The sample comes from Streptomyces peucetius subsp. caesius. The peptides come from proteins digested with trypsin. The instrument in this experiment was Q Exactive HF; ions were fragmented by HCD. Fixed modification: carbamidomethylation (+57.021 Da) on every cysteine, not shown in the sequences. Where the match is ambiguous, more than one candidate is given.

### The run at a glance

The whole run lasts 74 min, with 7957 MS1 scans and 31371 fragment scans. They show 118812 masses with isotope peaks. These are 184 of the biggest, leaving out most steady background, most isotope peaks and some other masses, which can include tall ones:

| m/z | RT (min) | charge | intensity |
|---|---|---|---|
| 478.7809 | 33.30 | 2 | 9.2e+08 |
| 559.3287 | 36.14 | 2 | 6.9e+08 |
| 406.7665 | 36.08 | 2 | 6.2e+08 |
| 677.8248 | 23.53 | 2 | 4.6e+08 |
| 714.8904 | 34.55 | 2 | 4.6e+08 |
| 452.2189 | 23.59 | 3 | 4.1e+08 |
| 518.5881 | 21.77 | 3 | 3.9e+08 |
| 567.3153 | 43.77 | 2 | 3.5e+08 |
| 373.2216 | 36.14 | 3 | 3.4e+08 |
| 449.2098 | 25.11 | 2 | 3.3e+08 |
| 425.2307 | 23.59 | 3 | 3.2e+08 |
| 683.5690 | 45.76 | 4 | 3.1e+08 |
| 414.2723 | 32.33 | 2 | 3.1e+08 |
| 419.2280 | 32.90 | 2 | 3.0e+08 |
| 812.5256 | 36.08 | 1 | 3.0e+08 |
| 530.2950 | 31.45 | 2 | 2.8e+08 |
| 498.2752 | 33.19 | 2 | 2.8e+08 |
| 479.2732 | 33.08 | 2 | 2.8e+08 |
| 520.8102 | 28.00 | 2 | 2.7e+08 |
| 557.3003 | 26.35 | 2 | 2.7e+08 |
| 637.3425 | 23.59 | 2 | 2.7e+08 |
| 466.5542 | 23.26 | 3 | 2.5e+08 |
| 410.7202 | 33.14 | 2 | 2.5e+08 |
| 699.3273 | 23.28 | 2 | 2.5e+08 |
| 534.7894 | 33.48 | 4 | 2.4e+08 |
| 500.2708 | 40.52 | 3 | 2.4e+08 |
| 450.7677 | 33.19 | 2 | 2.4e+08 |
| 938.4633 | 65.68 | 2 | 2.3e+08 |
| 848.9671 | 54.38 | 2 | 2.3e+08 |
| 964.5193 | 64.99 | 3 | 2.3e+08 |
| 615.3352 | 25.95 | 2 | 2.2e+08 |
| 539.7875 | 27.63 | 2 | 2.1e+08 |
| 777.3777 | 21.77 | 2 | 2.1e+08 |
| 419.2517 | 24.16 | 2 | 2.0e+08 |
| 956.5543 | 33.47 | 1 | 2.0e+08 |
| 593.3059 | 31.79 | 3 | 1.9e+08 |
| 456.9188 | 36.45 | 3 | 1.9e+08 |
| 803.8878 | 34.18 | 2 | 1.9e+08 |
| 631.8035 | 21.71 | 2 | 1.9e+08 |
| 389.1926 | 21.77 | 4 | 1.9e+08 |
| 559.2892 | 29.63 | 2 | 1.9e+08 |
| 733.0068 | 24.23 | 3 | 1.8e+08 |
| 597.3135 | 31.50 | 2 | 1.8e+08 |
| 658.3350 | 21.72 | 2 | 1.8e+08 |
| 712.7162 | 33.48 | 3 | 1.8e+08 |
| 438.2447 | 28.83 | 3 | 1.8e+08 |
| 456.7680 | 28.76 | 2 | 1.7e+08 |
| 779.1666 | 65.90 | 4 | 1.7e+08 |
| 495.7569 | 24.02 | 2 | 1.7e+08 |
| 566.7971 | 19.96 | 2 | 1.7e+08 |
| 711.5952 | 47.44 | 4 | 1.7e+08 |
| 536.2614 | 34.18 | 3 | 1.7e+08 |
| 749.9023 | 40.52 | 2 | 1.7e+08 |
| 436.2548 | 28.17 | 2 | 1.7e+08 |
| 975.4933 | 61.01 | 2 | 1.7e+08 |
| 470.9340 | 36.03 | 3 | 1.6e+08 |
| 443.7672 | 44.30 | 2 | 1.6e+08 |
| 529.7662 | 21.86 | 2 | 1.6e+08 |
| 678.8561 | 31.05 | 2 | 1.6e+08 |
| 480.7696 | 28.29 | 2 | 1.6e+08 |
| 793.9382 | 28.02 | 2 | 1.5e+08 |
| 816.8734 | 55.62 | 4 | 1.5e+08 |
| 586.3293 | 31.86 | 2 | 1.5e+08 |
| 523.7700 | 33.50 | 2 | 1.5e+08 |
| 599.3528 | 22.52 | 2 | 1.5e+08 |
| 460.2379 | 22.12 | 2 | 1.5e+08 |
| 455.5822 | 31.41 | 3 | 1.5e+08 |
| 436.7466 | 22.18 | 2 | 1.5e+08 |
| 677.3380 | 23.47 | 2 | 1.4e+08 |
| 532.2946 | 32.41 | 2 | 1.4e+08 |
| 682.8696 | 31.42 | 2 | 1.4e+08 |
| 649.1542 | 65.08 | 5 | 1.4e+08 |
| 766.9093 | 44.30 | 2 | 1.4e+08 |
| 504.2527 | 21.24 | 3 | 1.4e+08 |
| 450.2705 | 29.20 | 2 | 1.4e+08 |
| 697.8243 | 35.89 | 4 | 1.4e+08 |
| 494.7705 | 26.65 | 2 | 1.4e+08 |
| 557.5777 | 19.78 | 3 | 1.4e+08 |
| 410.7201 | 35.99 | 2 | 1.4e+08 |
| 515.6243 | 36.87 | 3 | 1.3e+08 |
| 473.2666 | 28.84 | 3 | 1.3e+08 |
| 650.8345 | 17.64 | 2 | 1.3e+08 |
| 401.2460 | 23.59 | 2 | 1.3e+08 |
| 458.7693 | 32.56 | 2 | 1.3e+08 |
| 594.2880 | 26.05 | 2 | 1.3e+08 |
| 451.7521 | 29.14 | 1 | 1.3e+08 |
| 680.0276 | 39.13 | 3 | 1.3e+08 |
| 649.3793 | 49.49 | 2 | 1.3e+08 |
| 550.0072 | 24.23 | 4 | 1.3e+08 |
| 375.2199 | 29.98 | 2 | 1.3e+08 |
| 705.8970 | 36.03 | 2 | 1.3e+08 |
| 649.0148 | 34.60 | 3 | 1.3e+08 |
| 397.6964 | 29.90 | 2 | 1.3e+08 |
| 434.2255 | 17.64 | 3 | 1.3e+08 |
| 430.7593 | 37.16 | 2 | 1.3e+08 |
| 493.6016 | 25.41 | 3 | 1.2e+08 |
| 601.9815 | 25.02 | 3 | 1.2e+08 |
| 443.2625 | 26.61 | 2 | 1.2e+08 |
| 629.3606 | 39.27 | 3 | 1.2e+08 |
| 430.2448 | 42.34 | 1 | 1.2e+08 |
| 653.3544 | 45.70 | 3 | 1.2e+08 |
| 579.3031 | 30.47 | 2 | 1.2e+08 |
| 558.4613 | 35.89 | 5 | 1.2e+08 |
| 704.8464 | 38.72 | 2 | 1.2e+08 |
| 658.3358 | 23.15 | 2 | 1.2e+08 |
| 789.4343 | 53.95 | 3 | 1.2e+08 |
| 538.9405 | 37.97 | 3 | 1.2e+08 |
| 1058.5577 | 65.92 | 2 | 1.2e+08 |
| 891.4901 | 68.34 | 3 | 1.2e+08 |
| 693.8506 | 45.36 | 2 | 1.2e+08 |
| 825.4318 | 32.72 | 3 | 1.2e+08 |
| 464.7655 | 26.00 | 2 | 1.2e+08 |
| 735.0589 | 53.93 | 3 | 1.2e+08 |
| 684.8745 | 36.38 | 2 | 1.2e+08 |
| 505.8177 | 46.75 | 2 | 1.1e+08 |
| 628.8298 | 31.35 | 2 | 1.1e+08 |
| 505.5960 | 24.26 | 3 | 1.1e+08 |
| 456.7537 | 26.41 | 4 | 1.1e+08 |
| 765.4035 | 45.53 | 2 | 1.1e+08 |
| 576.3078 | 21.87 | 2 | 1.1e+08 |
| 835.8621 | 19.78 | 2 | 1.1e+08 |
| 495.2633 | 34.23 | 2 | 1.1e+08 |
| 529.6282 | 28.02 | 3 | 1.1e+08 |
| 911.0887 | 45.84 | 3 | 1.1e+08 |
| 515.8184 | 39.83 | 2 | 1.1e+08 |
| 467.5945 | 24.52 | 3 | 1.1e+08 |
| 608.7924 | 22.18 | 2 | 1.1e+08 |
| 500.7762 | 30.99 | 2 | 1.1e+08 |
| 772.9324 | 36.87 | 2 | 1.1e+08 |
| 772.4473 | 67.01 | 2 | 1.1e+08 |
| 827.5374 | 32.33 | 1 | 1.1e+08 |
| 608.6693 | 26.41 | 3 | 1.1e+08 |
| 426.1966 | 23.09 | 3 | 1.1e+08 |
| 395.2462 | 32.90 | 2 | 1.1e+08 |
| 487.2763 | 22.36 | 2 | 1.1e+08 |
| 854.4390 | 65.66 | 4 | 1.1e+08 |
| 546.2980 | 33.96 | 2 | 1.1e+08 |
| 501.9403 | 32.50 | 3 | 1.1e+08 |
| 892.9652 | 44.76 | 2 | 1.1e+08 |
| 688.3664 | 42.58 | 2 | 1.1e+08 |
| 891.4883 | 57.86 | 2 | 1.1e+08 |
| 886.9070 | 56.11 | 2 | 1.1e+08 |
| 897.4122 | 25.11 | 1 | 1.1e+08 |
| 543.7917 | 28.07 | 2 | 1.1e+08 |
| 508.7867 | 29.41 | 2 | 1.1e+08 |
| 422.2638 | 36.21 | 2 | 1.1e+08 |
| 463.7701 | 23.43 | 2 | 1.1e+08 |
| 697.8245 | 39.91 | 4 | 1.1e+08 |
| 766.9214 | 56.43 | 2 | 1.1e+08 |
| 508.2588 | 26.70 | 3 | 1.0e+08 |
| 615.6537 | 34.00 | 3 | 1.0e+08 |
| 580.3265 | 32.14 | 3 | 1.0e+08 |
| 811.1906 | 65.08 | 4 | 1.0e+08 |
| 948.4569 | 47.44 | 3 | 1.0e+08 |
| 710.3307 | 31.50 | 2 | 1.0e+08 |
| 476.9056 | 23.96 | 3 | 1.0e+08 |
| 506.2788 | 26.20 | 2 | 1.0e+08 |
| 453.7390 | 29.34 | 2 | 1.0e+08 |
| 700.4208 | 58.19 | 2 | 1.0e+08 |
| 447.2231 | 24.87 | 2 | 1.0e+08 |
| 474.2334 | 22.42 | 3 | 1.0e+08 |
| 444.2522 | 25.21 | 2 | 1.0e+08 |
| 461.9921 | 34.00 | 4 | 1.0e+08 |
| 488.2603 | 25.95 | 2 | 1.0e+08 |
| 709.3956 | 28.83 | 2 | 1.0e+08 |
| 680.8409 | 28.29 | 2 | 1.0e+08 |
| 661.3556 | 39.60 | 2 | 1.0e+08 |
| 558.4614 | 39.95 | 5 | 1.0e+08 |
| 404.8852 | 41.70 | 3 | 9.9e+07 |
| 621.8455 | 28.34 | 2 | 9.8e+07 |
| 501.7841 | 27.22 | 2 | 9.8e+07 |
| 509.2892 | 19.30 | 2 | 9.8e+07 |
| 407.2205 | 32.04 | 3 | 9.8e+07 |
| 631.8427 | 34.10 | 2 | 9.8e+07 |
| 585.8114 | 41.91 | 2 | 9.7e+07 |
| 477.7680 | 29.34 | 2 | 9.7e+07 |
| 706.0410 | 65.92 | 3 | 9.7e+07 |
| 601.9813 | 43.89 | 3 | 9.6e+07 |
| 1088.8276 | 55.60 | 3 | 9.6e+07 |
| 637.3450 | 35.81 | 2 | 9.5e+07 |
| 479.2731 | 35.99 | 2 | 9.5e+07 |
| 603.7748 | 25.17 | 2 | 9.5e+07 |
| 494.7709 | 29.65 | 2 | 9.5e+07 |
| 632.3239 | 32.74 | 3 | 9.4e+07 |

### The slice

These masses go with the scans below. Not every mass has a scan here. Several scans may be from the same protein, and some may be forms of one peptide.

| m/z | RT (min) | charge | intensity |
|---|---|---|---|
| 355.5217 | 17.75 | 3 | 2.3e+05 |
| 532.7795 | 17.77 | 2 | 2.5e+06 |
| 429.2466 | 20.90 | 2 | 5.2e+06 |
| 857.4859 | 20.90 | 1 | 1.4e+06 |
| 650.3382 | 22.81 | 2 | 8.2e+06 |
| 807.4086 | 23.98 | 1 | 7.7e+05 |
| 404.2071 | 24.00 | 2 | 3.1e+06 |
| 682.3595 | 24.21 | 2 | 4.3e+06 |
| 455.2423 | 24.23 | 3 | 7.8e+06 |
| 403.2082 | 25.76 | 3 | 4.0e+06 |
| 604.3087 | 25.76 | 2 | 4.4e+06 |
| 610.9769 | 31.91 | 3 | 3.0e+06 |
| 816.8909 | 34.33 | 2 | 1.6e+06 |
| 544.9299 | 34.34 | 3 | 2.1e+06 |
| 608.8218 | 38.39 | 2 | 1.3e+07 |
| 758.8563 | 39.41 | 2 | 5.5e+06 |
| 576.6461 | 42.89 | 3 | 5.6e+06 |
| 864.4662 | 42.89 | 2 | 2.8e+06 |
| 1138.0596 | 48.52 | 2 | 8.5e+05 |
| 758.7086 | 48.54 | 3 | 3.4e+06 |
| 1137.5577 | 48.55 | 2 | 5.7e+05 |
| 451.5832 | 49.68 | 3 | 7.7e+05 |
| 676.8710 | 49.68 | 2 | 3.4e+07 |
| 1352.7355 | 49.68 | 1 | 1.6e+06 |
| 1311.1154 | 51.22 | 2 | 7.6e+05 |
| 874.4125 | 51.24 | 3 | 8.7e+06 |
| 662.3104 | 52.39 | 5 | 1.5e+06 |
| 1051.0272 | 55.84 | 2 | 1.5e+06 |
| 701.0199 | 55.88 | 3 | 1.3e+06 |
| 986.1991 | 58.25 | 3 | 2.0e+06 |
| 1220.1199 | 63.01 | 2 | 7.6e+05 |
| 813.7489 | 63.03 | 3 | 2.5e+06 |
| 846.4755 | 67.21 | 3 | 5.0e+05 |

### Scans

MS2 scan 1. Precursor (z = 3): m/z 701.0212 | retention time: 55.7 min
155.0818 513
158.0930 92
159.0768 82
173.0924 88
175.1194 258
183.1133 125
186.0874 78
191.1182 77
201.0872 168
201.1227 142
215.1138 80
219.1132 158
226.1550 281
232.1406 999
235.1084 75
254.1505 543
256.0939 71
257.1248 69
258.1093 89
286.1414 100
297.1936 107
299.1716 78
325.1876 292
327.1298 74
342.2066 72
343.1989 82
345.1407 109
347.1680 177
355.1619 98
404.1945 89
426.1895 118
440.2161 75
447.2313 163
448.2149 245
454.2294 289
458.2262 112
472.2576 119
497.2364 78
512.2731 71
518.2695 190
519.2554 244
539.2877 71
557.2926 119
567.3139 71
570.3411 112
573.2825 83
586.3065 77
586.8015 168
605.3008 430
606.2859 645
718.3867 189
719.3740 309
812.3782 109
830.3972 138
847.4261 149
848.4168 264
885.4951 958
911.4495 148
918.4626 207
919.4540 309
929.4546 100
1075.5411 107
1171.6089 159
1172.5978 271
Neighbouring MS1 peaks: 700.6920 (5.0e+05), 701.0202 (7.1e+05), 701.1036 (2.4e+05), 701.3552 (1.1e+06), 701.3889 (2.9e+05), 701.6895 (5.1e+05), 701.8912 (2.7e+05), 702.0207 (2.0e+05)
Interpreted peaks: 175.1194 [y1], 232.1406 [y2], 347.1680 [y3], 448.2149 [y4], 519.2554 [y5], 606.2859 [y6], 719.3740 [y7], 848.4168 [y8], 919.4540 [y9], 1075.5411 [y11], 1172.5978 [y12], 586.8015 [y12++], 201.1227 [b2], 343.1989 [b4], 458.2262 [b5], 557.2926 [b6], 830.3972 [b9], 929.4546 [b10], 158.0930 [y1-NH3], 215.1138 [y2-NH3], 183.1133 [b2-H2O], 254.1505 [b3-H2O], 325.1876 [b4-H2O], 440.2161 [b5-H2O], 539.2877 [b6-H2O], 812.3782 [b9-H2O], 911.4495 [b10-H2O], 155.0818 [int. PG], 159.0768 [int. SA], 173.0924 [int. AT], 201.0872 [int. AE], 258.1093 [int. AAD], 286.1414 [int. ADV], 345.1407 [int. SAAD], 454.2294 [int. PGVAE], 567.3139 [int. PGVAEL]
Best candidate: LSAADVADSVPGVAELSATN[+0.9840]GR (confidence 99%)

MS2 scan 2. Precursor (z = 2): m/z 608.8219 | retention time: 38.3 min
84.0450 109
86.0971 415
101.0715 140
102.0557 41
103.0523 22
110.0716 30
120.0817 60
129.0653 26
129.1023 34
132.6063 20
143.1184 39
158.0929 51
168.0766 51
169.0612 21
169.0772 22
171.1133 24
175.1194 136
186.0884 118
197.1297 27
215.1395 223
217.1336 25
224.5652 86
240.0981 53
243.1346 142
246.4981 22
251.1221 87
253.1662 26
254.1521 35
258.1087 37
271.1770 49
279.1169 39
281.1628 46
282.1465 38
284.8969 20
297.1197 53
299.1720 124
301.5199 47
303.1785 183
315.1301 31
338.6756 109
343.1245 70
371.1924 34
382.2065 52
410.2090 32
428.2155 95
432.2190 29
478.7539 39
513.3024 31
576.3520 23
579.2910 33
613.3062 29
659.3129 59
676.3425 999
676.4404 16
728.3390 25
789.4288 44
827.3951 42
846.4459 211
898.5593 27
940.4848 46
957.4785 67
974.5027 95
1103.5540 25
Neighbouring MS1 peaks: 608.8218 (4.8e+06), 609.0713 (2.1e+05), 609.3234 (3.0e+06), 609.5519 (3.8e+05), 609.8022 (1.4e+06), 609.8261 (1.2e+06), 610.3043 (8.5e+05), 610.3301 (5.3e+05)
Interpreted peaks: 175.1194 [y1], 303.1785 [y2], 432.2190 [y3], 579.2910 [y4], 676.3425 [y5], 338.6756 [y5++], 789.4288 [y6], 846.4459 [y7], 974.5027 [y8], 1103.5540 [y9], 243.1346 [b2], 371.1924 [b3], 428.2155 [b4], 158.0929 [y1-NH3], 659.3129 [y5-NH3], 957.4785 [y8-NH3], 478.7539 [y8-H2O++], 410.2090 [b4-H2O], 215.1395 [a2], 143.1184 [int. GI-CO], 171.1133 [int. GI], 186.0884 [int. QG], 240.0981 [int. EQ-H2O], 258.1087 [int. EQ], 297.1197 [int. EQG-H2O], 299.1720 [int. QGI], 315.1301 [int. EQG], 84.0450 [Imm-E-H2O], 86.0971 [Imm-L/I], 101.0715 [Imm-Q], 102.0557 [Imm-E], 120.0817 [Imm-F]
Best candidate: LEQGIPFEQR (confidence 99%)

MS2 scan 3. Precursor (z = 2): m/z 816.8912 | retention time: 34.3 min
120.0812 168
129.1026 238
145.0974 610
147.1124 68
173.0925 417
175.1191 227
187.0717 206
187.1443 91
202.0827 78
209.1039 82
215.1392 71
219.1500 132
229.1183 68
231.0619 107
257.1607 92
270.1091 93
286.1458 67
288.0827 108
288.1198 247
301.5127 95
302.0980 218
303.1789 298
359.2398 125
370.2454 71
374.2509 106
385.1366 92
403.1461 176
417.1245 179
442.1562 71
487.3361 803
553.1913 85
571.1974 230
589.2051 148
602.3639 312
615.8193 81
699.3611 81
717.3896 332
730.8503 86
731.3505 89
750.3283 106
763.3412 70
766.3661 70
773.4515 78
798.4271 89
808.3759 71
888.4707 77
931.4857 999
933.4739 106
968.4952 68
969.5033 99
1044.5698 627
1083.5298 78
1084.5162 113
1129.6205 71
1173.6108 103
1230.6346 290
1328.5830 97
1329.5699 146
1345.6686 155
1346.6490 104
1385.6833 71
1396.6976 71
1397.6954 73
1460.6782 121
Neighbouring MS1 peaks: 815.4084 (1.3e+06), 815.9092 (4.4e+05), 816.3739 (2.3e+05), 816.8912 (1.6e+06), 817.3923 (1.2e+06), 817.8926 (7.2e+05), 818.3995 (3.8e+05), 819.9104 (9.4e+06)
Interpreted peaks: 147.1124 [y1], 374.2509 [y3], 487.3361 [y4], 602.3639 [y5], 717.3896 [y6], 931.4857 [y8], 1044.5698 [y9], 1173.6108 [y10], 1230.6346 [y11], 615.8193 [y11++], 1345.6686 [y12], 1460.6782 [y13], 730.8503 [y13++], 766.3661 [y14++], 173.0925 [b2], 288.1198 [b3], 403.1461 [b4], 589.2051 [b6], 129.1026 [y1-H2O], 270.1091 [b3-H2O], 385.1366 [b4-H2O], 442.1562 [b5-H2O], 571.1974 [b6-H2O], 145.0974 [a2], 808.3759 [p-NH3++], 187.0717 [int. AD], 229.1183 [int. ID], 231.0619 [int. DD], 288.0827 [int. DDG], 302.0980 [int. ADD], 417.1245 [int. DDGE], 731.3505 [y13++ M+1]
Best candidate: TADDGEIDVDDLRAK (confidence 99%)

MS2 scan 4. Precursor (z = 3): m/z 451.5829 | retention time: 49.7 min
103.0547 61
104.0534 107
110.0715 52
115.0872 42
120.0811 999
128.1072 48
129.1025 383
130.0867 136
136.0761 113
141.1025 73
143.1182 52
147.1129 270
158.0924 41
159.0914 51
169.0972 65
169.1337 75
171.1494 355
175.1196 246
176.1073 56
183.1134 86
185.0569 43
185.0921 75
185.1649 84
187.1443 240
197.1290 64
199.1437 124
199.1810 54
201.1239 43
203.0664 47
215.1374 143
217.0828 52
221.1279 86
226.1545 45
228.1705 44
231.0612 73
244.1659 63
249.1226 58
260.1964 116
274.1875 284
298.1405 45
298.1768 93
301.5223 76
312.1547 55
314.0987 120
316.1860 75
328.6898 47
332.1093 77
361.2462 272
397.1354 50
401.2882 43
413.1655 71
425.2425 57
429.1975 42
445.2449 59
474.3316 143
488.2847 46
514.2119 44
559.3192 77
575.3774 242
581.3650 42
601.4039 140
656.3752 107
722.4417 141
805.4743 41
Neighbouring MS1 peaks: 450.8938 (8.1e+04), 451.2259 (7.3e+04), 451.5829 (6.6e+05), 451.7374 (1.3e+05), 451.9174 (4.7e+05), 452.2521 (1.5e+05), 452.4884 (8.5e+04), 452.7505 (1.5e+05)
Interpreted peaks: 147.1129 [y1], 260.1964 [y2], 361.2462 [y3], 474.3316 [y4], 575.3774 [y5], 722.4417 [y6], 199.1437 [b2], 429.1975 [b4], 129.1025 [y1-H2O], 130.0867 [y1-NH3], 805.4743 [y7-H2O], 171.1494 [a2], 298.1768 [int. TIT-H2O], 314.0987 [int. DDT-H2O], 316.1860 [int. TIT], 332.1093 [int. DDT], 120.0811 [Imm-F]
Best candidate: VVDDTTFTITLK (confidence 99%)
Further peaks fit a co-eluting peptide: PKLELLPAVDVR, 3+, precursor 450.61. Ions: 175.1196 [y1], 226.1545 [b2], 274.1875 [y2], 488.2847 [y4], 559.3192 [y5], 581.3650 [b5], 656.3752 [y6]

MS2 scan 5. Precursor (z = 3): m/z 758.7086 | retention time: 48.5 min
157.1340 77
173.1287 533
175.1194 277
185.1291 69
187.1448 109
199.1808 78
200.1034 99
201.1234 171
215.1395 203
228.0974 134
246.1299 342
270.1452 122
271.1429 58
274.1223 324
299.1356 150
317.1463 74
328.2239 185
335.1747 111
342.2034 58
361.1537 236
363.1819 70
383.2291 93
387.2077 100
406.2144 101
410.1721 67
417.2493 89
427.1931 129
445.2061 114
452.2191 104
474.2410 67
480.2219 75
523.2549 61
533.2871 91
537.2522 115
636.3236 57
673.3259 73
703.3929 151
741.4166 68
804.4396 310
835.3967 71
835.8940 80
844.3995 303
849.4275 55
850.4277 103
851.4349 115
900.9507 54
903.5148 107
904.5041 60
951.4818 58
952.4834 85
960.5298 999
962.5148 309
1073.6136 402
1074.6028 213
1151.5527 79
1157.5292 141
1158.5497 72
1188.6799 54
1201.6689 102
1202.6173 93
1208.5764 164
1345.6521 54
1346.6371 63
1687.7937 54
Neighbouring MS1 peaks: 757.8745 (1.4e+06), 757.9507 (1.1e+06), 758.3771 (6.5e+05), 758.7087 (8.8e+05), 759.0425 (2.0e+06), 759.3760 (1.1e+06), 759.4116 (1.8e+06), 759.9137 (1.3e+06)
Interpreted peaks: 335.1747 [y3], 406.2144 [y4], 537.2522 [y5], 636.3236 [y6], 1151.5527 [y12], 1208.5764 [y13], 1345.6521 [y14], 673.3259 [y14++], 1687.7937 [y18], 844.3995 [y18++], 900.9507 [y19++], 201.1234 [b2], 361.1537 [b3], 474.2410 [b4], 835.3967 [y18-H2O++], 835.8940 [y18-NH3++], 173.1287 [a2], 387.2077 [int. CLI], 480.2219 [int. PSSAH]
Best candidate: TVCLIPSSAHGTNAASAVMAGMK (confidence 99%)
Further peaks fit a co-eluting peptide: SGTAQIGVTGLAVMGR, 2+, precursor 759.41. Ions: 175.1194 [y1], 317.1463 [b4], 363.1819 [y3], 445.2061 [b5], 533.2871 [y5], 703.3929 [y7], 804.4396 [y8], 903.5148 [y9], 960.5298 [y10], 1073.6136 [y11], 1201.6689 [y12]

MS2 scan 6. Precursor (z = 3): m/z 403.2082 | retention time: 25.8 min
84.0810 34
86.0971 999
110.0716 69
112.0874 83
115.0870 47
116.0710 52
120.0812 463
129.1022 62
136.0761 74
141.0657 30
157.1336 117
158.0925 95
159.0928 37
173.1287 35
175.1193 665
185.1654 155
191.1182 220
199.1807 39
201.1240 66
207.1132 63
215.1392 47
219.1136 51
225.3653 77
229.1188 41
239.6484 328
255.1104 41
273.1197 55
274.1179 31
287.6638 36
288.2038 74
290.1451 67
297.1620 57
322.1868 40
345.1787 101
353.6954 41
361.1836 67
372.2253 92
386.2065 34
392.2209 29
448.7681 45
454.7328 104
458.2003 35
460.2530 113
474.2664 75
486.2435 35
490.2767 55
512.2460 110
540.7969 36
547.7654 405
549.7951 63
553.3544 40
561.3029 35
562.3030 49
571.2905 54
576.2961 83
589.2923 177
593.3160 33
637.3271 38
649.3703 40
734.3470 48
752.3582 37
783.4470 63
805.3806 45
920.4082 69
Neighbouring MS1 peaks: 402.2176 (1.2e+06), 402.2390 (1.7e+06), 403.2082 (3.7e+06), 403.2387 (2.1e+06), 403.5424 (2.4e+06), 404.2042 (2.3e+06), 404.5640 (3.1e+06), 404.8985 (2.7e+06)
Interpreted peaks: 175.1193 [y1], 290.1451 [y2], 474.2664 [y4], 637.3271 [y5], 752.3582 [y6], 454.7328 [y7++], 512.2460 [y8++], 547.7654 [y9++], 734.3470 [b6], 805.3806 [b7], 158.0925 [y1-NH3], 273.1197 [y2-NH3], 386.2065 [y3-NH3], 157.1336 [a2], 201.1240 [int. LD-CO], 229.1188 [int. LD], 458.2003 [int. ADRD], 86.0971 [Imm-L/I], 112.0874 [Imm-R-NH3], 136.0761 [Imm-Y]
Best candidate: LADRDYALDR (confidence 99%)

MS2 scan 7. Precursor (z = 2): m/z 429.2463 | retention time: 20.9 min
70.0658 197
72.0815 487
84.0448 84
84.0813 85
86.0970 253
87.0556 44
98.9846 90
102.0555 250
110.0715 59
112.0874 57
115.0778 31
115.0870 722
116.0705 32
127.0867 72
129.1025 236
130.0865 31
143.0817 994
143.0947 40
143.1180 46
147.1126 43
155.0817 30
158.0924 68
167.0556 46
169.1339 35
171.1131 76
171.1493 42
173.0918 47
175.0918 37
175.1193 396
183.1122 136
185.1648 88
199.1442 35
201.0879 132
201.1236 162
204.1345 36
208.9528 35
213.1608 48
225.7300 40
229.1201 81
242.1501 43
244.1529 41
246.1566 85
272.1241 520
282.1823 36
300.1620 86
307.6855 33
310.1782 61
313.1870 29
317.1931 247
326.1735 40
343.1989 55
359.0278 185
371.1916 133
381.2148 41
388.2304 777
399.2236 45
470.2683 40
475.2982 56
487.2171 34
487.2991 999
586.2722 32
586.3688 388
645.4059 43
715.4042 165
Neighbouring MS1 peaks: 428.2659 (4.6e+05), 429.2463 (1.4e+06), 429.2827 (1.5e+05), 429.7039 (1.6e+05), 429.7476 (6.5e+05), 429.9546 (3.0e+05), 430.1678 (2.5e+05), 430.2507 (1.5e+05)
Interpreted peaks: 175.1193 [y1], 246.1566 [y2], 317.1931 [y3], 388.2304 [y4], 487.2991 [y5], 244.1529 [y5++], 586.3688 [y6], 715.4042 [y7], 143.0817 [b2], 272.1241 [b3], 371.1916 [b4], 158.0924 [y1-NH3], 115.0870 [a2], 343.1989 [a4], 143.1180 [int. VA-CO], 171.1131 [int. VA], 171.1493 [int. VV-CO], 173.0918 [int. AE-CO], 199.1442 [int. VV], 201.0879 [int. AE], 201.1236 [int. EV-CO], 229.1201 [int. EV], 242.1501 [int. VAA], 313.1870 [int. VAAA], 399.2236 [int. AEVV], 72.0815 [Imm-V], 84.0448 [Imm-E-H2O], 102.0555 [Imm-E], 112.0874 [Imm-R-NH3]
Best candidate: AAEVVAAAR (confidence 99%)

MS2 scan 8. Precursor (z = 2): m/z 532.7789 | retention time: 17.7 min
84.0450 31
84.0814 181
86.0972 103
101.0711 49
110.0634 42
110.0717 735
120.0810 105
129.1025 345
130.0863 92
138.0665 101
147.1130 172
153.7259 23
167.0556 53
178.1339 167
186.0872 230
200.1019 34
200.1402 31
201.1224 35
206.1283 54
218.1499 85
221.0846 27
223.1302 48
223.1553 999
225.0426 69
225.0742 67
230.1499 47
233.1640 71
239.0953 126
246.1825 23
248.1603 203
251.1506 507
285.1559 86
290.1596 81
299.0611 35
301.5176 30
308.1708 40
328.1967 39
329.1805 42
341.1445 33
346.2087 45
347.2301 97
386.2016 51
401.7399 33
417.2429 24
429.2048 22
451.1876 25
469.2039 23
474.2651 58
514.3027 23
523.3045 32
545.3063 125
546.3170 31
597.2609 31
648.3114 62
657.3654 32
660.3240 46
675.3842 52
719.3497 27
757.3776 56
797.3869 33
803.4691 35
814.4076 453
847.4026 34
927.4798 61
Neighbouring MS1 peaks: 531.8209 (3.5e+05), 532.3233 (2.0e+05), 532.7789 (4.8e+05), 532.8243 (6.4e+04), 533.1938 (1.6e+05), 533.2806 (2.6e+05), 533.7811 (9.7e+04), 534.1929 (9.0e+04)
Interpreted peaks: 147.1130 [y1], 218.1499 [y2], 346.2087 [y3], 417.2429 [y4], 474.2651 [y5], 545.3063 [y6], 660.3240 [y7], 757.3776 [y8], 814.4076 [y9], 927.4798 [y10], 251.1506 [b2], 308.1708 [b3], 648.3114 [b7], 719.3497 [b8], 847.4026 [b9], 129.1025 [y1-H2O], 130.0863 [y1-NH3], 200.1402 [y2-H2O], 201.1224 [y2-NH3], 328.1967 [y3-H2O], 329.1805 [y3-NH3], 797.3869 [y9-NH3], 290.1596 [b3-H2O], 223.1553 [a2], 200.1019 [int. AQ], 341.1445 [int. GPDA], 84.0450 [Imm-Q-NH3], 84.0814 [Imm-K-NH3], 86.0972 [Imm-L/I], 101.0711 [Imm-Q], 110.0717 [Imm-H]
Best candidate: HIGPDAGAQAK (confidence 99%)

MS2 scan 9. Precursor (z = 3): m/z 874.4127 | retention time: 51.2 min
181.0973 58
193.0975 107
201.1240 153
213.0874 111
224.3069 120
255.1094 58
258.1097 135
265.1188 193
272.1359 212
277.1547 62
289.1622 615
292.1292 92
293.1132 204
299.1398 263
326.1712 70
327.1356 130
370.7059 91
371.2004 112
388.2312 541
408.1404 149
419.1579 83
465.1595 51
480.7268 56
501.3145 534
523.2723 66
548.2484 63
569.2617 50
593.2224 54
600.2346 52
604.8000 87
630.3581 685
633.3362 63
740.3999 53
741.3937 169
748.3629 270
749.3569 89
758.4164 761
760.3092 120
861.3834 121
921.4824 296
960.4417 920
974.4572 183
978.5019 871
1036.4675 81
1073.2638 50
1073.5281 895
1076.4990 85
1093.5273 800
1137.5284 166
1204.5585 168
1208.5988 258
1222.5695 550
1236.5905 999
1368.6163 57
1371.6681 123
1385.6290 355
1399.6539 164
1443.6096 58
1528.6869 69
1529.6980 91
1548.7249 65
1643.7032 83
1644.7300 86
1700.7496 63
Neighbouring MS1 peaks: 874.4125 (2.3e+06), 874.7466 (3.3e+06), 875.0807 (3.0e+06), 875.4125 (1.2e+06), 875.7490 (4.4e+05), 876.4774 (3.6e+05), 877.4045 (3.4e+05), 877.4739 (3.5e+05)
Interpreted peaks: 289.1622 [y2], 388.2312 [y3], 501.3145 [y4], 630.3581 [y5], 758.4164 [y6], 921.4824 [y7], 978.5019 [y8], 1093.5273 [y9], 1222.5695 [y10], 1385.6290 [y11], 1137.5284 [y18++], 201.1240 [b2], 633.3362 [b5], 748.3629 [b6], 960.4417 [b8], 480.7268 [b8++], 1073.5281 [b9], 1236.5905 [b10], 1399.6539 [b11], 1528.6869 [b12], 1700.7496 [b14], 272.1359 [y2-NH3], 371.2004 [y3-NH3], 740.3999 [y6-H2O], 741.3937 [y6-NH3], 370.7059 [y6-H2O++], 1076.4990 [y9-NH3], 1204.5585 [y10-H2O], 1368.6163 [y11-NH3], 1208.5988 [a10], 1371.6681 [a11], 213.0874 [int. DP], 258.1097 [int. QE], 265.1188 [int. YE-CO], 277.1547 [int. LY], 292.1292 [int. YQ], 293.1132 [int. YE], 299.1398 [int. YY-CO], 326.1712 [int. PDL], 327.1356 [int. YY], 408.1404 [int. YED], 465.1595 [int. YEDG], 548.2484 [int. FERD], 569.2617 [int. LYYE], 1529.6980 [b12 M+1]
Best candidate: VTFERDPDLYYEDGYQELVNR (confidence 99%)

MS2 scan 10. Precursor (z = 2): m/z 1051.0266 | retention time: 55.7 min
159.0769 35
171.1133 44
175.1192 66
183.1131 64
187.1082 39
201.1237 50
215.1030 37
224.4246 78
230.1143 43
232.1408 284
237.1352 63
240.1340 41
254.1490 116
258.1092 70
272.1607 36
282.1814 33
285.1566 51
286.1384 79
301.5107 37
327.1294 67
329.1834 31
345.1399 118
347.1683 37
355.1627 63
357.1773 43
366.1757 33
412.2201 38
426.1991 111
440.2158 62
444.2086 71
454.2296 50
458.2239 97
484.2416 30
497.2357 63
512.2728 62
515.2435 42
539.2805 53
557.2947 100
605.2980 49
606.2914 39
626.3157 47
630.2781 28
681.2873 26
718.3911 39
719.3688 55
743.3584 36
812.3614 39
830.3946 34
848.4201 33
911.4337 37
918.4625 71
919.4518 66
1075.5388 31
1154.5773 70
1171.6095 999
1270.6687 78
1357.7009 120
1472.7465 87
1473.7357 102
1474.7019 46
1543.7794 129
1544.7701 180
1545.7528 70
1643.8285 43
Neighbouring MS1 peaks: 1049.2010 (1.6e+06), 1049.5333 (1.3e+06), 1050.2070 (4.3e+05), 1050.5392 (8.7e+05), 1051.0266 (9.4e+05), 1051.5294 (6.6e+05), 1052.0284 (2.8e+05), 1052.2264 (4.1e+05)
The same neutral mass as scan 1, in a different charge state and at about the same time. Shared peaks include scan 1's y1, y2, y3, y6, y7, y8, y9 and y11.
Interpreted peaks: 175.1192 [y1], 232.1408 [y2], 347.1683 [y3], 606.2914 [y6], 719.3688 [y7], 848.4201 [y8], 919.4518 [y9], 1075.5388 [y11], 1473.7357 [y15], 1544.7701 [y16], 1643.8285 [y17], 201.1237 [b2], 272.1607 [b3], 458.2239 [b5], 557.2947 [b6], 743.3584 [b8], 830.3946 [b9], 1154.5773 [y12-H2O], 183.1131 [b2-H2O], 254.1490 [b3-H2O], 440.2158 [b5-H2O], 539.2805 [b6-H2O], 230.1143 [int. SAA], 258.1092 [int. AAD], 286.1384 [int. ADV], 345.1399 [int. SAAD], 357.1773 [int. AADV], 454.2296 [int. PGVAE]
Best candidate: LSAADVADSVPGVAELSATN[+0.9840]GR (confidence 95%)

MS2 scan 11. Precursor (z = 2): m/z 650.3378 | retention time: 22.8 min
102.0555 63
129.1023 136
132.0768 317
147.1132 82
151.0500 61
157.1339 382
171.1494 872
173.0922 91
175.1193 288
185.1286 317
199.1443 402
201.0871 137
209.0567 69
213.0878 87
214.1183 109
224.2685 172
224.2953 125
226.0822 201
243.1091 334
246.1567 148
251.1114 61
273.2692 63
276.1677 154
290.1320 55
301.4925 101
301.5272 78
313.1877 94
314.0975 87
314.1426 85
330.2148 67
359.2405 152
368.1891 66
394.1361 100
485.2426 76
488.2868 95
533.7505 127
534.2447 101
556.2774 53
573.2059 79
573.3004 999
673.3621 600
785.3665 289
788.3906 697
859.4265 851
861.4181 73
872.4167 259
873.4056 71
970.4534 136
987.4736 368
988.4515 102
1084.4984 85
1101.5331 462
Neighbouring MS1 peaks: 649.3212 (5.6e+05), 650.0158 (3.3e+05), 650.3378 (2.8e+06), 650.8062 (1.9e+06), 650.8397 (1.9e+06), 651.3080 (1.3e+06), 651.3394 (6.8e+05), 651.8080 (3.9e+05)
Interpreted peaks: 175.1193 [y1], 246.1567 [y2], 359.2405 [y3], 488.2868 [y4], 673.3621 [y6], 788.3906 [y7], 859.4265 [y8], 1101.5331 [y10], 199.1443 [b2], 313.1877 [b3], 970.4534 [y9-NH3], 485.2426 [y9-H2O++], 1084.4984 [y10-NH3], 171.1494 [a2], 157.1339 [int. LA-CO], 185.1286 [int. LA], 214.1183 [int. VN], 243.1091 [int. NQ], 102.0555 [Imm-E]
Best candidate: VVNQADGQELAR (confidence 99%)

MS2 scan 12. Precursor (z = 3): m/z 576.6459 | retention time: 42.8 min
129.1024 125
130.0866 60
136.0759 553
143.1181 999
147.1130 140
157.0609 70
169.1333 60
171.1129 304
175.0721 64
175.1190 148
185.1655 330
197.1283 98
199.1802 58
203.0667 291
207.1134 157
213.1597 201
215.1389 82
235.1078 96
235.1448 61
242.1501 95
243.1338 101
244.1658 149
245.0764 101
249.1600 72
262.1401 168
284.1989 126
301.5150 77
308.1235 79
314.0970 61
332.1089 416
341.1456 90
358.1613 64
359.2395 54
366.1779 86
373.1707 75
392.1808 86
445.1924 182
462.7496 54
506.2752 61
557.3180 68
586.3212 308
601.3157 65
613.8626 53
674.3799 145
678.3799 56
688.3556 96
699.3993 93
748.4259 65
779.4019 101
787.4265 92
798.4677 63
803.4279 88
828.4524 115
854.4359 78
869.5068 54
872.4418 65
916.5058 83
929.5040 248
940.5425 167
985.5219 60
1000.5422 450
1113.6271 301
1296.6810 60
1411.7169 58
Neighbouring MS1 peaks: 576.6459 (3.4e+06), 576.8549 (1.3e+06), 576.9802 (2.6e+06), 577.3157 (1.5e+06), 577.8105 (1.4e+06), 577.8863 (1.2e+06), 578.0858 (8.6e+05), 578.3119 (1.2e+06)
Interpreted peaks: 147.1130 [y1], 262.1401 [y2], 601.3157 [y5], 828.4524 [y7], 929.5040 [y8], 1000.5422 [y9], 1113.6271 [y10], 557.3180 [y10++], 613.8626 [y11++], 678.3799 [y12++], 779.4019 [y14++], 171.1129 [b2], 373.1707 [b4], 129.1024 [y1-H2O], 130.0866 [y1-NH3], 143.1181 [a2], 314.0970 [int. SDE-H2O], 332.1089 [int. SDE], 358.1613 [int. DEL], 445.1924 [int. SDEL]
Best candidate: AVSDELLATARPIEDK (confidence 99%)

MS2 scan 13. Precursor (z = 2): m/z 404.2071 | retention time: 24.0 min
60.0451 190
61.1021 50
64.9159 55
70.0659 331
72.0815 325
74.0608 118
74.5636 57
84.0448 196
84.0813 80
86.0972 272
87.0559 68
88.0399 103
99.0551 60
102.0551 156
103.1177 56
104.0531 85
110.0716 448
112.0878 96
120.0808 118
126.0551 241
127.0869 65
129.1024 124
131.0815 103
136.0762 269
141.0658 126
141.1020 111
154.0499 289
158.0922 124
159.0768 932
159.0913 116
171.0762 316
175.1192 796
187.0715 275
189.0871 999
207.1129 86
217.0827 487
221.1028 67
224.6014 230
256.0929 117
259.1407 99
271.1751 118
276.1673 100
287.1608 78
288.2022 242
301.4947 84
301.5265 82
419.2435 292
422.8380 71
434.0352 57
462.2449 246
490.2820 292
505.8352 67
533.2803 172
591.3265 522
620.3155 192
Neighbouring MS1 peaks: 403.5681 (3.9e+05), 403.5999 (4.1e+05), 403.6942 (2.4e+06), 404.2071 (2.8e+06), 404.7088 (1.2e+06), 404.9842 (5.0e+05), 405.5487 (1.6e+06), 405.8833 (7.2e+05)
Interpreted peaks: 175.1192 [y1], 288.2022 [y2], 419.2435 [y3], 490.2820 [y4], 591.3265 [y5], 217.0827 [b2], 158.0922 [y1-NH3], 271.1751 [y2-NH3], 287.1608 [y5-H2O++], 60.0451 [a1], 189.0871 [a2], 74.0608 [Imm-T], 84.0448 [Imm-E-H2O], 86.0972 [Imm-L/I], 102.0551 [Imm-E], 104.0531 [Imm-M], 112.0878 [Imm-R-NH3]
Best candidate: SETAMLR (confidence 99%)

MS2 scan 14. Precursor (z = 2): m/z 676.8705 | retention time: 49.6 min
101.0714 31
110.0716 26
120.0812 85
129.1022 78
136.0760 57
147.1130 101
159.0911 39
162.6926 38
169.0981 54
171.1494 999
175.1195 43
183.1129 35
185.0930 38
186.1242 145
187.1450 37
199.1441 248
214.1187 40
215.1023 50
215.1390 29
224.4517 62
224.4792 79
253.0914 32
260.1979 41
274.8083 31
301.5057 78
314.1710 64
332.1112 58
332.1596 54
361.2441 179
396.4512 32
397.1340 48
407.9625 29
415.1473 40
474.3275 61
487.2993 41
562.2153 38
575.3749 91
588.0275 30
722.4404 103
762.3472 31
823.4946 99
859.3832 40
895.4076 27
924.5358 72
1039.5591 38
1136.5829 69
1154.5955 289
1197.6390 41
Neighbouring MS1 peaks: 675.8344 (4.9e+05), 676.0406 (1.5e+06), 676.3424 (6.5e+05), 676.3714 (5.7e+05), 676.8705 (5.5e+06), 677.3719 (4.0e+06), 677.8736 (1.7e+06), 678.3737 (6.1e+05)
Same neutral mass as scan 4, in a different charge state and at about the same time. Recurring here: scan 4's b2, y1, y2, y3, y4, y5 and y6.
Interpreted peaks: 147.1130 [y1], 260.1979 [y2], 361.2441 [y3], 474.3275 [y4], 575.3749 [y5], 722.4404 [y6], 823.4946 [y7], 924.5358 [y8], 1039.5591 [y9], 1154.5955 [y10], 199.1441 [b2], 314.1710 [b3], 129.1022 [y1-H2O], 1136.5829 [y10-H2O], 171.1494 [a2], 187.1450 [int. TI-CO], 215.1023 [int. VD], 215.1390 [int. TI], 332.1112 [int. DDT], 120.0812 [Imm-F]
Best candidate: VVDDTTFTITLK (confidence 99%)

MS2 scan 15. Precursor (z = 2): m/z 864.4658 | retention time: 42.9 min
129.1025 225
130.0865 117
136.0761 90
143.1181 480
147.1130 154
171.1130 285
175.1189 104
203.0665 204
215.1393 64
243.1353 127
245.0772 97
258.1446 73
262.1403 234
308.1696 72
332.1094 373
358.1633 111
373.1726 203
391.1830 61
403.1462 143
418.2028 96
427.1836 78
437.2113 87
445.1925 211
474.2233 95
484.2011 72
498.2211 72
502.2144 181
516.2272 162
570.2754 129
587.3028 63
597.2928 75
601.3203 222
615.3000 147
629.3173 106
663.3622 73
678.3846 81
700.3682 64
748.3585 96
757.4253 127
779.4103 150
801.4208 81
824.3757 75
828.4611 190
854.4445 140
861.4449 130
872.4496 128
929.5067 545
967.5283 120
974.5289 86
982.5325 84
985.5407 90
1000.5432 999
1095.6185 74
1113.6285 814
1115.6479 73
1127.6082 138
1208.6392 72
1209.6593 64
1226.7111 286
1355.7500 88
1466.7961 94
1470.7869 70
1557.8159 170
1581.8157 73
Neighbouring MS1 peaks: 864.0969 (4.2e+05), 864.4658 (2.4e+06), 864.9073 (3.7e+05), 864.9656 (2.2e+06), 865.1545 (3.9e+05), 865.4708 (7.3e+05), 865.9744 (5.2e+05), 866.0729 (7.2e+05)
The same neutral mass as scan 12, at another charge and at about the same time. Recurring here: scan 12's y2, y5, y7, y8, y9, y10, y12++ and y14++.
Interpreted peaks: 147.1130 [y1], 262.1403 [y2], 391.1830 [y3], 601.3203 [y5], 757.4253 [y6], 828.4611 [y7], 929.5067 [y8], 1000.5432 [y9], 1113.6285 [y10], 1226.7111 [y11], 1355.7500 [y12], 678.3846 [y12++], 1470.7869 [y13], 1557.8159 [y14], 779.4103 [y14++], 171.1130 [b2], 258.1446 [b3], 373.1726 [b4], 502.2144 [b5], 615.3000 [b6], 1127.6082 [b11], 1466.7961 [b14], 1581.8157 [b15], 129.1025 [y1-H2O], 130.0865 [y1-NH3], 982.5325 [y9-H2O], 1095.6185 [y10-H2O], 484.2011 [b5-H2O], 597.2928 [b6-H2O], 143.1181 [a2], 474.2233 [a5], 587.3028 [a6], 203.0665 [int. SD], 215.1393 [int. EL-CO], 243.1353 [int. EL], 245.0772 [int. DE], 332.1094 [int. SDE], 358.1633 [int. DEL], 445.1925 [int. SDEL]
Best candidate: AVSDELLATARPIEDK (confidence 99%)

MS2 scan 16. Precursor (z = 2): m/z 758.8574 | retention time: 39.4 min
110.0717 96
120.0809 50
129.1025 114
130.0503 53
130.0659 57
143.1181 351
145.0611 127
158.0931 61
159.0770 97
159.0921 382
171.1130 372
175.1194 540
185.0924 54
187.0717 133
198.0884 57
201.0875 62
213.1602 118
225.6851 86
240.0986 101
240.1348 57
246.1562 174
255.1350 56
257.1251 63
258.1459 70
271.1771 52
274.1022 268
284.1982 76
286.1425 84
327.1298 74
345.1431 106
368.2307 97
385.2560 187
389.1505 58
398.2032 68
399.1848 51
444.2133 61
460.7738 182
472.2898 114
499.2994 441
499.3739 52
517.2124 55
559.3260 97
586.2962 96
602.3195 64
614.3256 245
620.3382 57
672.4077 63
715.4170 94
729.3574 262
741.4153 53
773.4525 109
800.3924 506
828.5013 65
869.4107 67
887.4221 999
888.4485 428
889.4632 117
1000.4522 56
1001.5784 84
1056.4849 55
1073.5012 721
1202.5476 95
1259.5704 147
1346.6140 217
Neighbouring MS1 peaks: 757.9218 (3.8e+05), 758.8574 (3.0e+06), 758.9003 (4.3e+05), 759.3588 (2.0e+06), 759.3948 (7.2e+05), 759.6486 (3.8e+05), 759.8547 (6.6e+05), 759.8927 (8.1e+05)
Interpreted peaks: 175.1194 [y1], 385.2560 [y3], 499.2994 [y4], 614.3256 [y5], 729.3574 [y6], 800.3924 [y7], 887.4221 [y8], 1073.5012 [y9], 1202.5476 [y10], 1259.5704 [y11], 1346.6140 [y12], 171.1130 [b2], 258.1459 [b3], 444.2133 [b5], 158.0931 [y1-NH3], 271.1771 [y2-NH3], 368.2307 [y3-NH3], 869.4107 [y8-H2O], 1056.4849 [y9-NH3], 240.1348 [b3-H2O], 143.1181 [a2], 145.0611 [int. SG], 159.0770 [int. AS], 187.0717 [int. GE], 274.1022 [int. SGE], 327.1298 [int. DNP], 345.1431 [int. ASGE], 159.0921 [Imm-W]
Best candidate: VASGEWSADDNPLR (confidence 99%)
Further peaks fit a co-eluting peptide: MEQQLDTLSPVTR, 2+, precursor 759.39. Ions: 389.1505 [b3], 472.2898 [y4], 517.2124 [b4], 672.4077 [y6], 773.4525 [y7]

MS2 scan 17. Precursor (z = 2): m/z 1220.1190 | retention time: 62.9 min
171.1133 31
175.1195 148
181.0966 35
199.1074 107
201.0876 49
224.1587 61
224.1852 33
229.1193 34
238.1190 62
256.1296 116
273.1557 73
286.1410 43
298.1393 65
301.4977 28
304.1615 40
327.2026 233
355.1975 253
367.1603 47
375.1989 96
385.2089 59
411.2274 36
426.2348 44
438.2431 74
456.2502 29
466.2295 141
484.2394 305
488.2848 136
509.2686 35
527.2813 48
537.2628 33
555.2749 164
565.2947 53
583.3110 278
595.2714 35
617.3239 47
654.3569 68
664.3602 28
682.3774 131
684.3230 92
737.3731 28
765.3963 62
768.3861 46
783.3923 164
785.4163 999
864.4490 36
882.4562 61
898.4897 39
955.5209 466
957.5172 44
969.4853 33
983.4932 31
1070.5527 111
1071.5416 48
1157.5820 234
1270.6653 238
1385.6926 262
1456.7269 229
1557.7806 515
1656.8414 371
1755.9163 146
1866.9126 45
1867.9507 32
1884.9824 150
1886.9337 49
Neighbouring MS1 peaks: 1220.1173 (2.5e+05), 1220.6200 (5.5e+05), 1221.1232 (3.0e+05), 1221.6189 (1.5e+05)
Interpreted peaks: 175.1195 [y1], 304.1615 [y2], 375.1989 [y3], 488.2848 [y4], 617.3239 [y5], 785.4163 [y7], 898.4897 [y8], 955.5209 [y9], 1070.5527 [y10], 1157.5820 [y11], 1270.6653 [y12], 1385.6926 [y13], 1456.7269 [y14], 1557.7806 [y15], 1656.8414 [y16], 1755.9163 [y17], 1884.9824 [y18], 1071.5416 [y21++], 201.0876 [b2], 298.1393 [b3], 555.2749 [b6], 684.3230 [b7], 783.3923 [b8], 882.4562 [b9], 983.4932 [b10], 768.3861 [y7-NH3], 1867.9507 [y18-NH3], 537.2628 [b6-H2O], 864.4490 [b9-H2O], 527.2813 [a6], 171.1133 [int. GI], 181.0966 [int. PT-H2O], 199.1074 [int. PT], 229.1193 [int. VE], 238.1190 [int. PTG-H2O], 256.1296 [int. PTG], 286.1410 [int. GVE], 355.1975 [int. PTGV], 385.2089 [int. GVEV], 411.2274 [int. IPAE], 484.2394 [int. PTGVE], 583.3110 [int. PTGVEV]
Best candidate: AEPTGVEVVTADLSDGIPAEIAER (confidence 99%)

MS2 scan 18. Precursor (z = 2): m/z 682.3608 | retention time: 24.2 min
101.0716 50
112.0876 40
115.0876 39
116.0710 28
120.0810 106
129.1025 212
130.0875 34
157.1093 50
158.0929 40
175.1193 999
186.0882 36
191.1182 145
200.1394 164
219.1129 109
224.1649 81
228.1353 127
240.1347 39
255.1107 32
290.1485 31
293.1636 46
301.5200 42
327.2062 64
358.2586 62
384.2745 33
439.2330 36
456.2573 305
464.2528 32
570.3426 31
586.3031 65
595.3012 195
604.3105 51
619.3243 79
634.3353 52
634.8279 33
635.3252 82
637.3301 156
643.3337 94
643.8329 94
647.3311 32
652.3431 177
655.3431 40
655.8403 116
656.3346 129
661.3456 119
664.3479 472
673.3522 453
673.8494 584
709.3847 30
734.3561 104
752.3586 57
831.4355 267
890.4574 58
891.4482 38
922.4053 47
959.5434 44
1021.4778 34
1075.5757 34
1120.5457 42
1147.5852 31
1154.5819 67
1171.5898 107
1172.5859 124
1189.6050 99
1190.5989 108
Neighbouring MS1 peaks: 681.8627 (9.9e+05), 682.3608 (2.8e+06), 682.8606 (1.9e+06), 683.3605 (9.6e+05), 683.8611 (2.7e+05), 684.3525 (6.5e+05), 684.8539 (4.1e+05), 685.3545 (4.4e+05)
Against scan 6, the neutral mass is about 156.10 Da heavier. Recurring here: that scan's y1, y2, y5 and y6. Moved by the same mass: that scan's b6 to 890.4574 (b7 here).
Interpreted peaks: 175.1193 [y1], 290.1485 [y2], 637.3301 [y5], 752.3586 [y6], 604.3105 [y10++], 456.2573 [b4], 890.4574 [b7], 1189.6050 [b10], 595.3012 [b10++], 157.1093 [y1-H2O], 158.0929 [y1-NH3], 619.3243 [y5-H2O], 734.3561 [y6-H2O], 891.4482 [y7-NH3], 1190.5989 [y10-NH3], 439.2330 [b4-NH3], 709.3847 [b6-H2O], 1171.5898 [b10-H2O], 1172.5859 [b10-NH3], 586.3031 [b10-H2O++], 673.3522 [p-H2O++], 673.8494 [p-NH3++], 112.0876 [Imm-R-NH3]
Best candidate: RLADRDYALDR (confidence 99%)

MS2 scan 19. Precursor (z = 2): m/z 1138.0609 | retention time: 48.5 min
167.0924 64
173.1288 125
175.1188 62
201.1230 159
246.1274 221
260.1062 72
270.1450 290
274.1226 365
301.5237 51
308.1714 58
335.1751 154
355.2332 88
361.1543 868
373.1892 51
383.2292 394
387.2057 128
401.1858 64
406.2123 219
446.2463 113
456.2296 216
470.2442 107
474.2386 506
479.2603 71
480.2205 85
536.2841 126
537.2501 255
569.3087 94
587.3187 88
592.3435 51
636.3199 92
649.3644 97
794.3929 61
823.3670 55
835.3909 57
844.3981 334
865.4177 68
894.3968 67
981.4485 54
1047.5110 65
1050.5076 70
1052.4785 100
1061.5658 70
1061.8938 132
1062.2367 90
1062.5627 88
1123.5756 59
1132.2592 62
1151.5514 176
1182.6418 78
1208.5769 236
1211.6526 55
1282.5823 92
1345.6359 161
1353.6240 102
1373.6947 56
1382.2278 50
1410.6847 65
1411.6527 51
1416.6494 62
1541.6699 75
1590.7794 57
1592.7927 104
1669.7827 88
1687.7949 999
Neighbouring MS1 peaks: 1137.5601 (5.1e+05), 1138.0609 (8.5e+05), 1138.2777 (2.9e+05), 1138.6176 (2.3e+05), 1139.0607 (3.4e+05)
Interpreted peaks: 335.1751 [y3], 406.2123 [y4], 537.2501 [y5], 636.3199 [y6], 794.3929 [y8], 865.4177 [y9], 1050.5076 [y11], 1151.5514 [y12], 1208.5769 [y13], 1345.6359 [y14], 1687.7949 [y18], 844.3981 [y18++], 201.1230 [b2], 361.1543 [b3], 474.2386 [b4], 587.3187 [b5], 1669.7827 [y18-H2O], 835.3909 [y18-H2O++], 456.2296 [b4-H2O], 569.3087 [b5-H2O], 173.1288 [a2], 446.2463 [a4], 246.1274 [int. CL-CO], 260.1062 [int. VC], 274.1226 [int. CL], 373.1892 [int. VCL], 387.2057 [int. CLI], 480.2205 [int. PSSAH]
Best candidate: TVCLIPSSAHGTNAASAVMAGMK via the M+1 peak (confidence 99%)

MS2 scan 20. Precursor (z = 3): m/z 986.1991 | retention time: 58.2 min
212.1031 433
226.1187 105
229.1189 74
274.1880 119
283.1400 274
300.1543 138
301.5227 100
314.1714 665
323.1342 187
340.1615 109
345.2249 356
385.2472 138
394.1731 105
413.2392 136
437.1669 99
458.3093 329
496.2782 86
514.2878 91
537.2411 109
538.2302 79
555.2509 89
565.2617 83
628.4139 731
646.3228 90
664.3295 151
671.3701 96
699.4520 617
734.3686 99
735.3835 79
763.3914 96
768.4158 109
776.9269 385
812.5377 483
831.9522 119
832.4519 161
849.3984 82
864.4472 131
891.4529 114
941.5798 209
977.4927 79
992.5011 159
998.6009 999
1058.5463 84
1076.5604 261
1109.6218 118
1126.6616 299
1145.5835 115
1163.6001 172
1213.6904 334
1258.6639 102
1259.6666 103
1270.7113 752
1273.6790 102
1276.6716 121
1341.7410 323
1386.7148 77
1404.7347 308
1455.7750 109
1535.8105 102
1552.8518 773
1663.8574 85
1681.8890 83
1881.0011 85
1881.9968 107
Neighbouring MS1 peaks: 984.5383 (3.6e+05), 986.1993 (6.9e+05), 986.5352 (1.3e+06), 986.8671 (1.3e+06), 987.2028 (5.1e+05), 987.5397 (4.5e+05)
Interpreted peaks: 274.1880 [y2], 345.2249 [y3], 458.3093 [y4], 628.4139 [y6], 699.4520 [y7], 812.5377 [y8], 941.5798 [y9], 998.6009 [y10], 1126.6616 [y11], 1213.6904 [y12], 1270.7113 [y13], 1341.7410 [y14], 671.3701 [y14++], 1455.7750 [y15], 1552.8518 [y16], 776.9269 [y16++], 1881.0011 [y19], 1386.7148 [y27++], 314.1714 [b3], 413.2392 [b4], 514.2878 [b5], 734.3686 [b7], 849.3984 [b8], 977.4927 [b9], 1076.5604 [b10], 1163.6001 [b11], 1276.6716 [b12], 1404.7347 [b13], 1109.6218 [y11-NH3], 1535.8105 [y16-NH3], 768.4158 [y16-NH3++], 1663.8574 [y17-NH3], 831.9522 [y17-H2O++], 832.4519 [y17-NH3++], 496.2782 [b5-H2O], 1058.5463 [b10-H2O], 1145.5835 [b11-H2O], 1258.6639 [b12-H2O], 1259.6666 [b12-NH3], 385.2472 [a4], 212.1031 [int. PN], 226.1187 [int. QP], 229.1189 [int. EV], 283.1400 [int. PNA], 300.1543 [int. AEV], 340.1615 [int. QPN], 437.1669 [int. TGYD], 555.2509 [int. PNAGSQ], 1881.9968 [y19 M+1]
Best candidate: LAEVTGYDKVSIQPNAGSQGELAGLLAVR (confidence 50%); LAEVTGYDKVSLQPNAGSQGELAGLLAVR (confidence 50%)

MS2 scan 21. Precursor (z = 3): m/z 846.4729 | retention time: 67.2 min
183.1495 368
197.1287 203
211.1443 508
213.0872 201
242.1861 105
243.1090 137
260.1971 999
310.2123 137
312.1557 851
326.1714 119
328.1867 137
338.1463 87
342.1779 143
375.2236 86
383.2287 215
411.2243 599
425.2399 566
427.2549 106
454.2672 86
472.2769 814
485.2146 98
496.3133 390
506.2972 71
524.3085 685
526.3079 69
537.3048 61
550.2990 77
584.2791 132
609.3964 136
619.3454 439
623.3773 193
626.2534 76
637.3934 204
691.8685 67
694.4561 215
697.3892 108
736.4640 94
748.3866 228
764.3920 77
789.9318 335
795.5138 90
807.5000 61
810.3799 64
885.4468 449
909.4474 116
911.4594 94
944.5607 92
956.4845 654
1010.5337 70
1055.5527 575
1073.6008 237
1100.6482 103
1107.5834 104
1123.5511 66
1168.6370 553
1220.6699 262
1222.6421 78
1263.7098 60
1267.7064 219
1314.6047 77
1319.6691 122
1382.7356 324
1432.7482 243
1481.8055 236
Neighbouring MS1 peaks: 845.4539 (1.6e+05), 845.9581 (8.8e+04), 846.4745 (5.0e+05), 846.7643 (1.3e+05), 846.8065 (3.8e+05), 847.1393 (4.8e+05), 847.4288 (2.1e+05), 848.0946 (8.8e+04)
Interpreted peaks: 694.4561 [y6], 795.5138 [y7], 1100.6482 [y10], 1263.7098 [y11], 243.1090 [b2], 342.1779 [b3], 789.9318 [y14-H2O++]
Best candidate: NQVLAPM[+15.9949]IGLGYYGTFTPPVILR via the M+1 peak (confidence 60%); another sequence or form (confidence 40%)

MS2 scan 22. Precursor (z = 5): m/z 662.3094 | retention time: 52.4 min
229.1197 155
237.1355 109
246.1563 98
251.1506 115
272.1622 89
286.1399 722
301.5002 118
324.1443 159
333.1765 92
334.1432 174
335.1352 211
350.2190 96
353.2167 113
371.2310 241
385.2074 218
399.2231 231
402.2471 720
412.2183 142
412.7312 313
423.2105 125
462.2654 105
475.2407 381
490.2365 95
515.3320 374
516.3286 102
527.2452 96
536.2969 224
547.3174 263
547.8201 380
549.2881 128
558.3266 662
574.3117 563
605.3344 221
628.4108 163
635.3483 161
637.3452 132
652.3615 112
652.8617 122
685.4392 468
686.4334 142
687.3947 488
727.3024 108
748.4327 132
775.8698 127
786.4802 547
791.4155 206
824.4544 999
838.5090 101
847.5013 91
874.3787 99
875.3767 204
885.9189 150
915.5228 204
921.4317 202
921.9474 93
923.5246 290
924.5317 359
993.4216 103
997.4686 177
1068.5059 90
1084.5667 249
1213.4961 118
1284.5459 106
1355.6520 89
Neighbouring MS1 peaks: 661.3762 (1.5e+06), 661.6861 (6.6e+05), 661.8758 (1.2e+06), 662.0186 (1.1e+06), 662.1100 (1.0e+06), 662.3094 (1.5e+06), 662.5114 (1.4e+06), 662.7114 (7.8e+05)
Interpreted peaks: 333.1765 [y3], 558.3266 [y5], 1084.5667 [y10], 775.8698 [y14++], 885.9189 [y16++], 921.4317 [y17++]
Best candidate: NNQQNSFWFADIAGYDDVHPEKGDPKADK via the M+1 peak (confidence 50%); another sequence or form (confidence 50%)

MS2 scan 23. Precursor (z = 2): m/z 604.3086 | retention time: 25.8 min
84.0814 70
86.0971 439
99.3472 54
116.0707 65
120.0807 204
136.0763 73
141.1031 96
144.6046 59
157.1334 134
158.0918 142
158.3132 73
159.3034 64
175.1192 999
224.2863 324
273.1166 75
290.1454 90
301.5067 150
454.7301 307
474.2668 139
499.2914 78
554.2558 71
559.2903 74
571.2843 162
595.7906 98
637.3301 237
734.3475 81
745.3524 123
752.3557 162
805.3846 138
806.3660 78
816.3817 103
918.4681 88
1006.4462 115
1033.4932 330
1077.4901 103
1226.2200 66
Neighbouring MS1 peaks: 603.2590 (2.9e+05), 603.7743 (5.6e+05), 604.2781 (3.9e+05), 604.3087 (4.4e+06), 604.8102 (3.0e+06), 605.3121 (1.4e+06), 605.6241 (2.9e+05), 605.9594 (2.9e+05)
Same neutral mass as scan 6, in a different charge state and at about the same time. Recurring here: scan 6's b6, b7, y1, y2, y4, y5, y6 and y7++.
Interpreted peaks: 175.1192 [y1], 290.1454 [y2], 474.2668 [y4], 637.3301 [y5], 752.3557 [y6], 454.7301 [y7++], 571.2843 [b5], 734.3475 [b6], 805.3846 [b7], 918.4681 [b8], 1033.4932 [b9], 158.0918 [y1-NH3], 273.1166 [y2-NH3], 1077.4901 [y9-NH3], 554.2558 [b5-NH3], 157.1334 [a2], 595.7906 [p-NH3++], 86.0971 [Imm-L/I], 136.0763 [Imm-Y]
Best candidate: LADRDYALDR (confidence 99%)

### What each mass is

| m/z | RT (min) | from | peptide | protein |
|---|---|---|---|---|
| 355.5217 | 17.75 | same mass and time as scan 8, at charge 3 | HIGPDAGAQAK | gcvP |
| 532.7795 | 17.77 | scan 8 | HIGPDAGAQAK | gcvP |
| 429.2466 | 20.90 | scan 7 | AAEVVAAAR | gcvP |
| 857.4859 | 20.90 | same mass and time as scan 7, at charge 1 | AAEVVAAAR | gcvP |
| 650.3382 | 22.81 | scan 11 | VVNQADGQELAR | TerD family protein (A0ABY6I595) |
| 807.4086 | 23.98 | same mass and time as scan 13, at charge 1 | SETAMLR | gcvP |
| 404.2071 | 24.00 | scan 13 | SETAMLR | gcvP |
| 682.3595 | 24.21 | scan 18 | RLADRDYALDR | gcvP |
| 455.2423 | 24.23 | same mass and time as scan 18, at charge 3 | RLADRDYALDR | gcvP |
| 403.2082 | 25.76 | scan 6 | LADRDYALDR | gcvP |
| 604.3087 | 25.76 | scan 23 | LADRDYALDR | gcvP |
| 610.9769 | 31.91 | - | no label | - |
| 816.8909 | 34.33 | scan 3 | TADDGEIDVDDLRAK | gcvP |
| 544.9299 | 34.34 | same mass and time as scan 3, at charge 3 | TADDGEIDVDDLRAK | gcvP |
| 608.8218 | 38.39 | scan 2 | LEQGIPFEQR | gcvP |
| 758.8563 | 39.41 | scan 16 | VASGEWSADDNPLR | gcvP |
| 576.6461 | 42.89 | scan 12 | AVSDELLATARPIEDK | - |
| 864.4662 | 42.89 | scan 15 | AVSDELLATARPIEDK | - |
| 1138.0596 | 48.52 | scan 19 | TVCLIPSSAHGTNAASAVMAGMK via the M+1 peak | gcvP |
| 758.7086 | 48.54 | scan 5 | TVCLIPSSAHGTNAASAVMAGMK | gcvP |
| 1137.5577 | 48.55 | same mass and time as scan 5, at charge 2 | TVCLIPSSAHGTNAASAVMAGMK | gcvP |
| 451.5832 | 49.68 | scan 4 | VVDDTTFTITLK | - |
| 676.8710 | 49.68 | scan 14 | VVDDTTFTITLK | - |
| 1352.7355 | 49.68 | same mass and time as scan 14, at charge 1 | VVDDTTFTITLK | - |
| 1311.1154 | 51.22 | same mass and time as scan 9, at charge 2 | VTFERDPDLYYEDGYQELVNR | - |
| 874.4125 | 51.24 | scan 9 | VTFERDPDLYYEDGYQELVNR | - |
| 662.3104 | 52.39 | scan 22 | NNQQNSFWFADIAGYDDVHPEKGDPKADK via the M+1 peak (uncertain) | - |
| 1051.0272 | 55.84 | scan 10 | LSAADVADSVPGVAELSATN[+0.9840]GR | - |
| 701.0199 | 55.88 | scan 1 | LSAADVADSVPGVAELSATN[+0.9840]GR | - |
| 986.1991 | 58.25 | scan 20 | LAEVTGYDKVSIQPNAGSQGELAGLLAVR (I or L uncertain) | gcvP |
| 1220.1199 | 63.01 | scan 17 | AEPTGVEVVTADLSDGIPAEIAER | gcvP |
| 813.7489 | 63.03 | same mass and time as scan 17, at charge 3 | AEPTGVEVVTADLSDGIPAEIAER | gcvP |
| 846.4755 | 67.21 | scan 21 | NQVLAPM[+15.9949]IGLGYYGTFTPPVILR via the M+1 peak (uncertain) | gcvP, if the peptide is right |

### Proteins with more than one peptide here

- Scans 2, 3, 5, 6, 7, 8, 13, 16, 17, 18, 19, 20 and 23: 11 peptides of Glycine dehydrogenase (decarboxylating) (gcvP, A0ABY6I1X6). These scans cover residues 11-31, 193-216, 405-413, 485-491, 495-505, 557-585, 597-619, 625-639 and 886-899 of its 961 residues. Scan 21 may belong here too.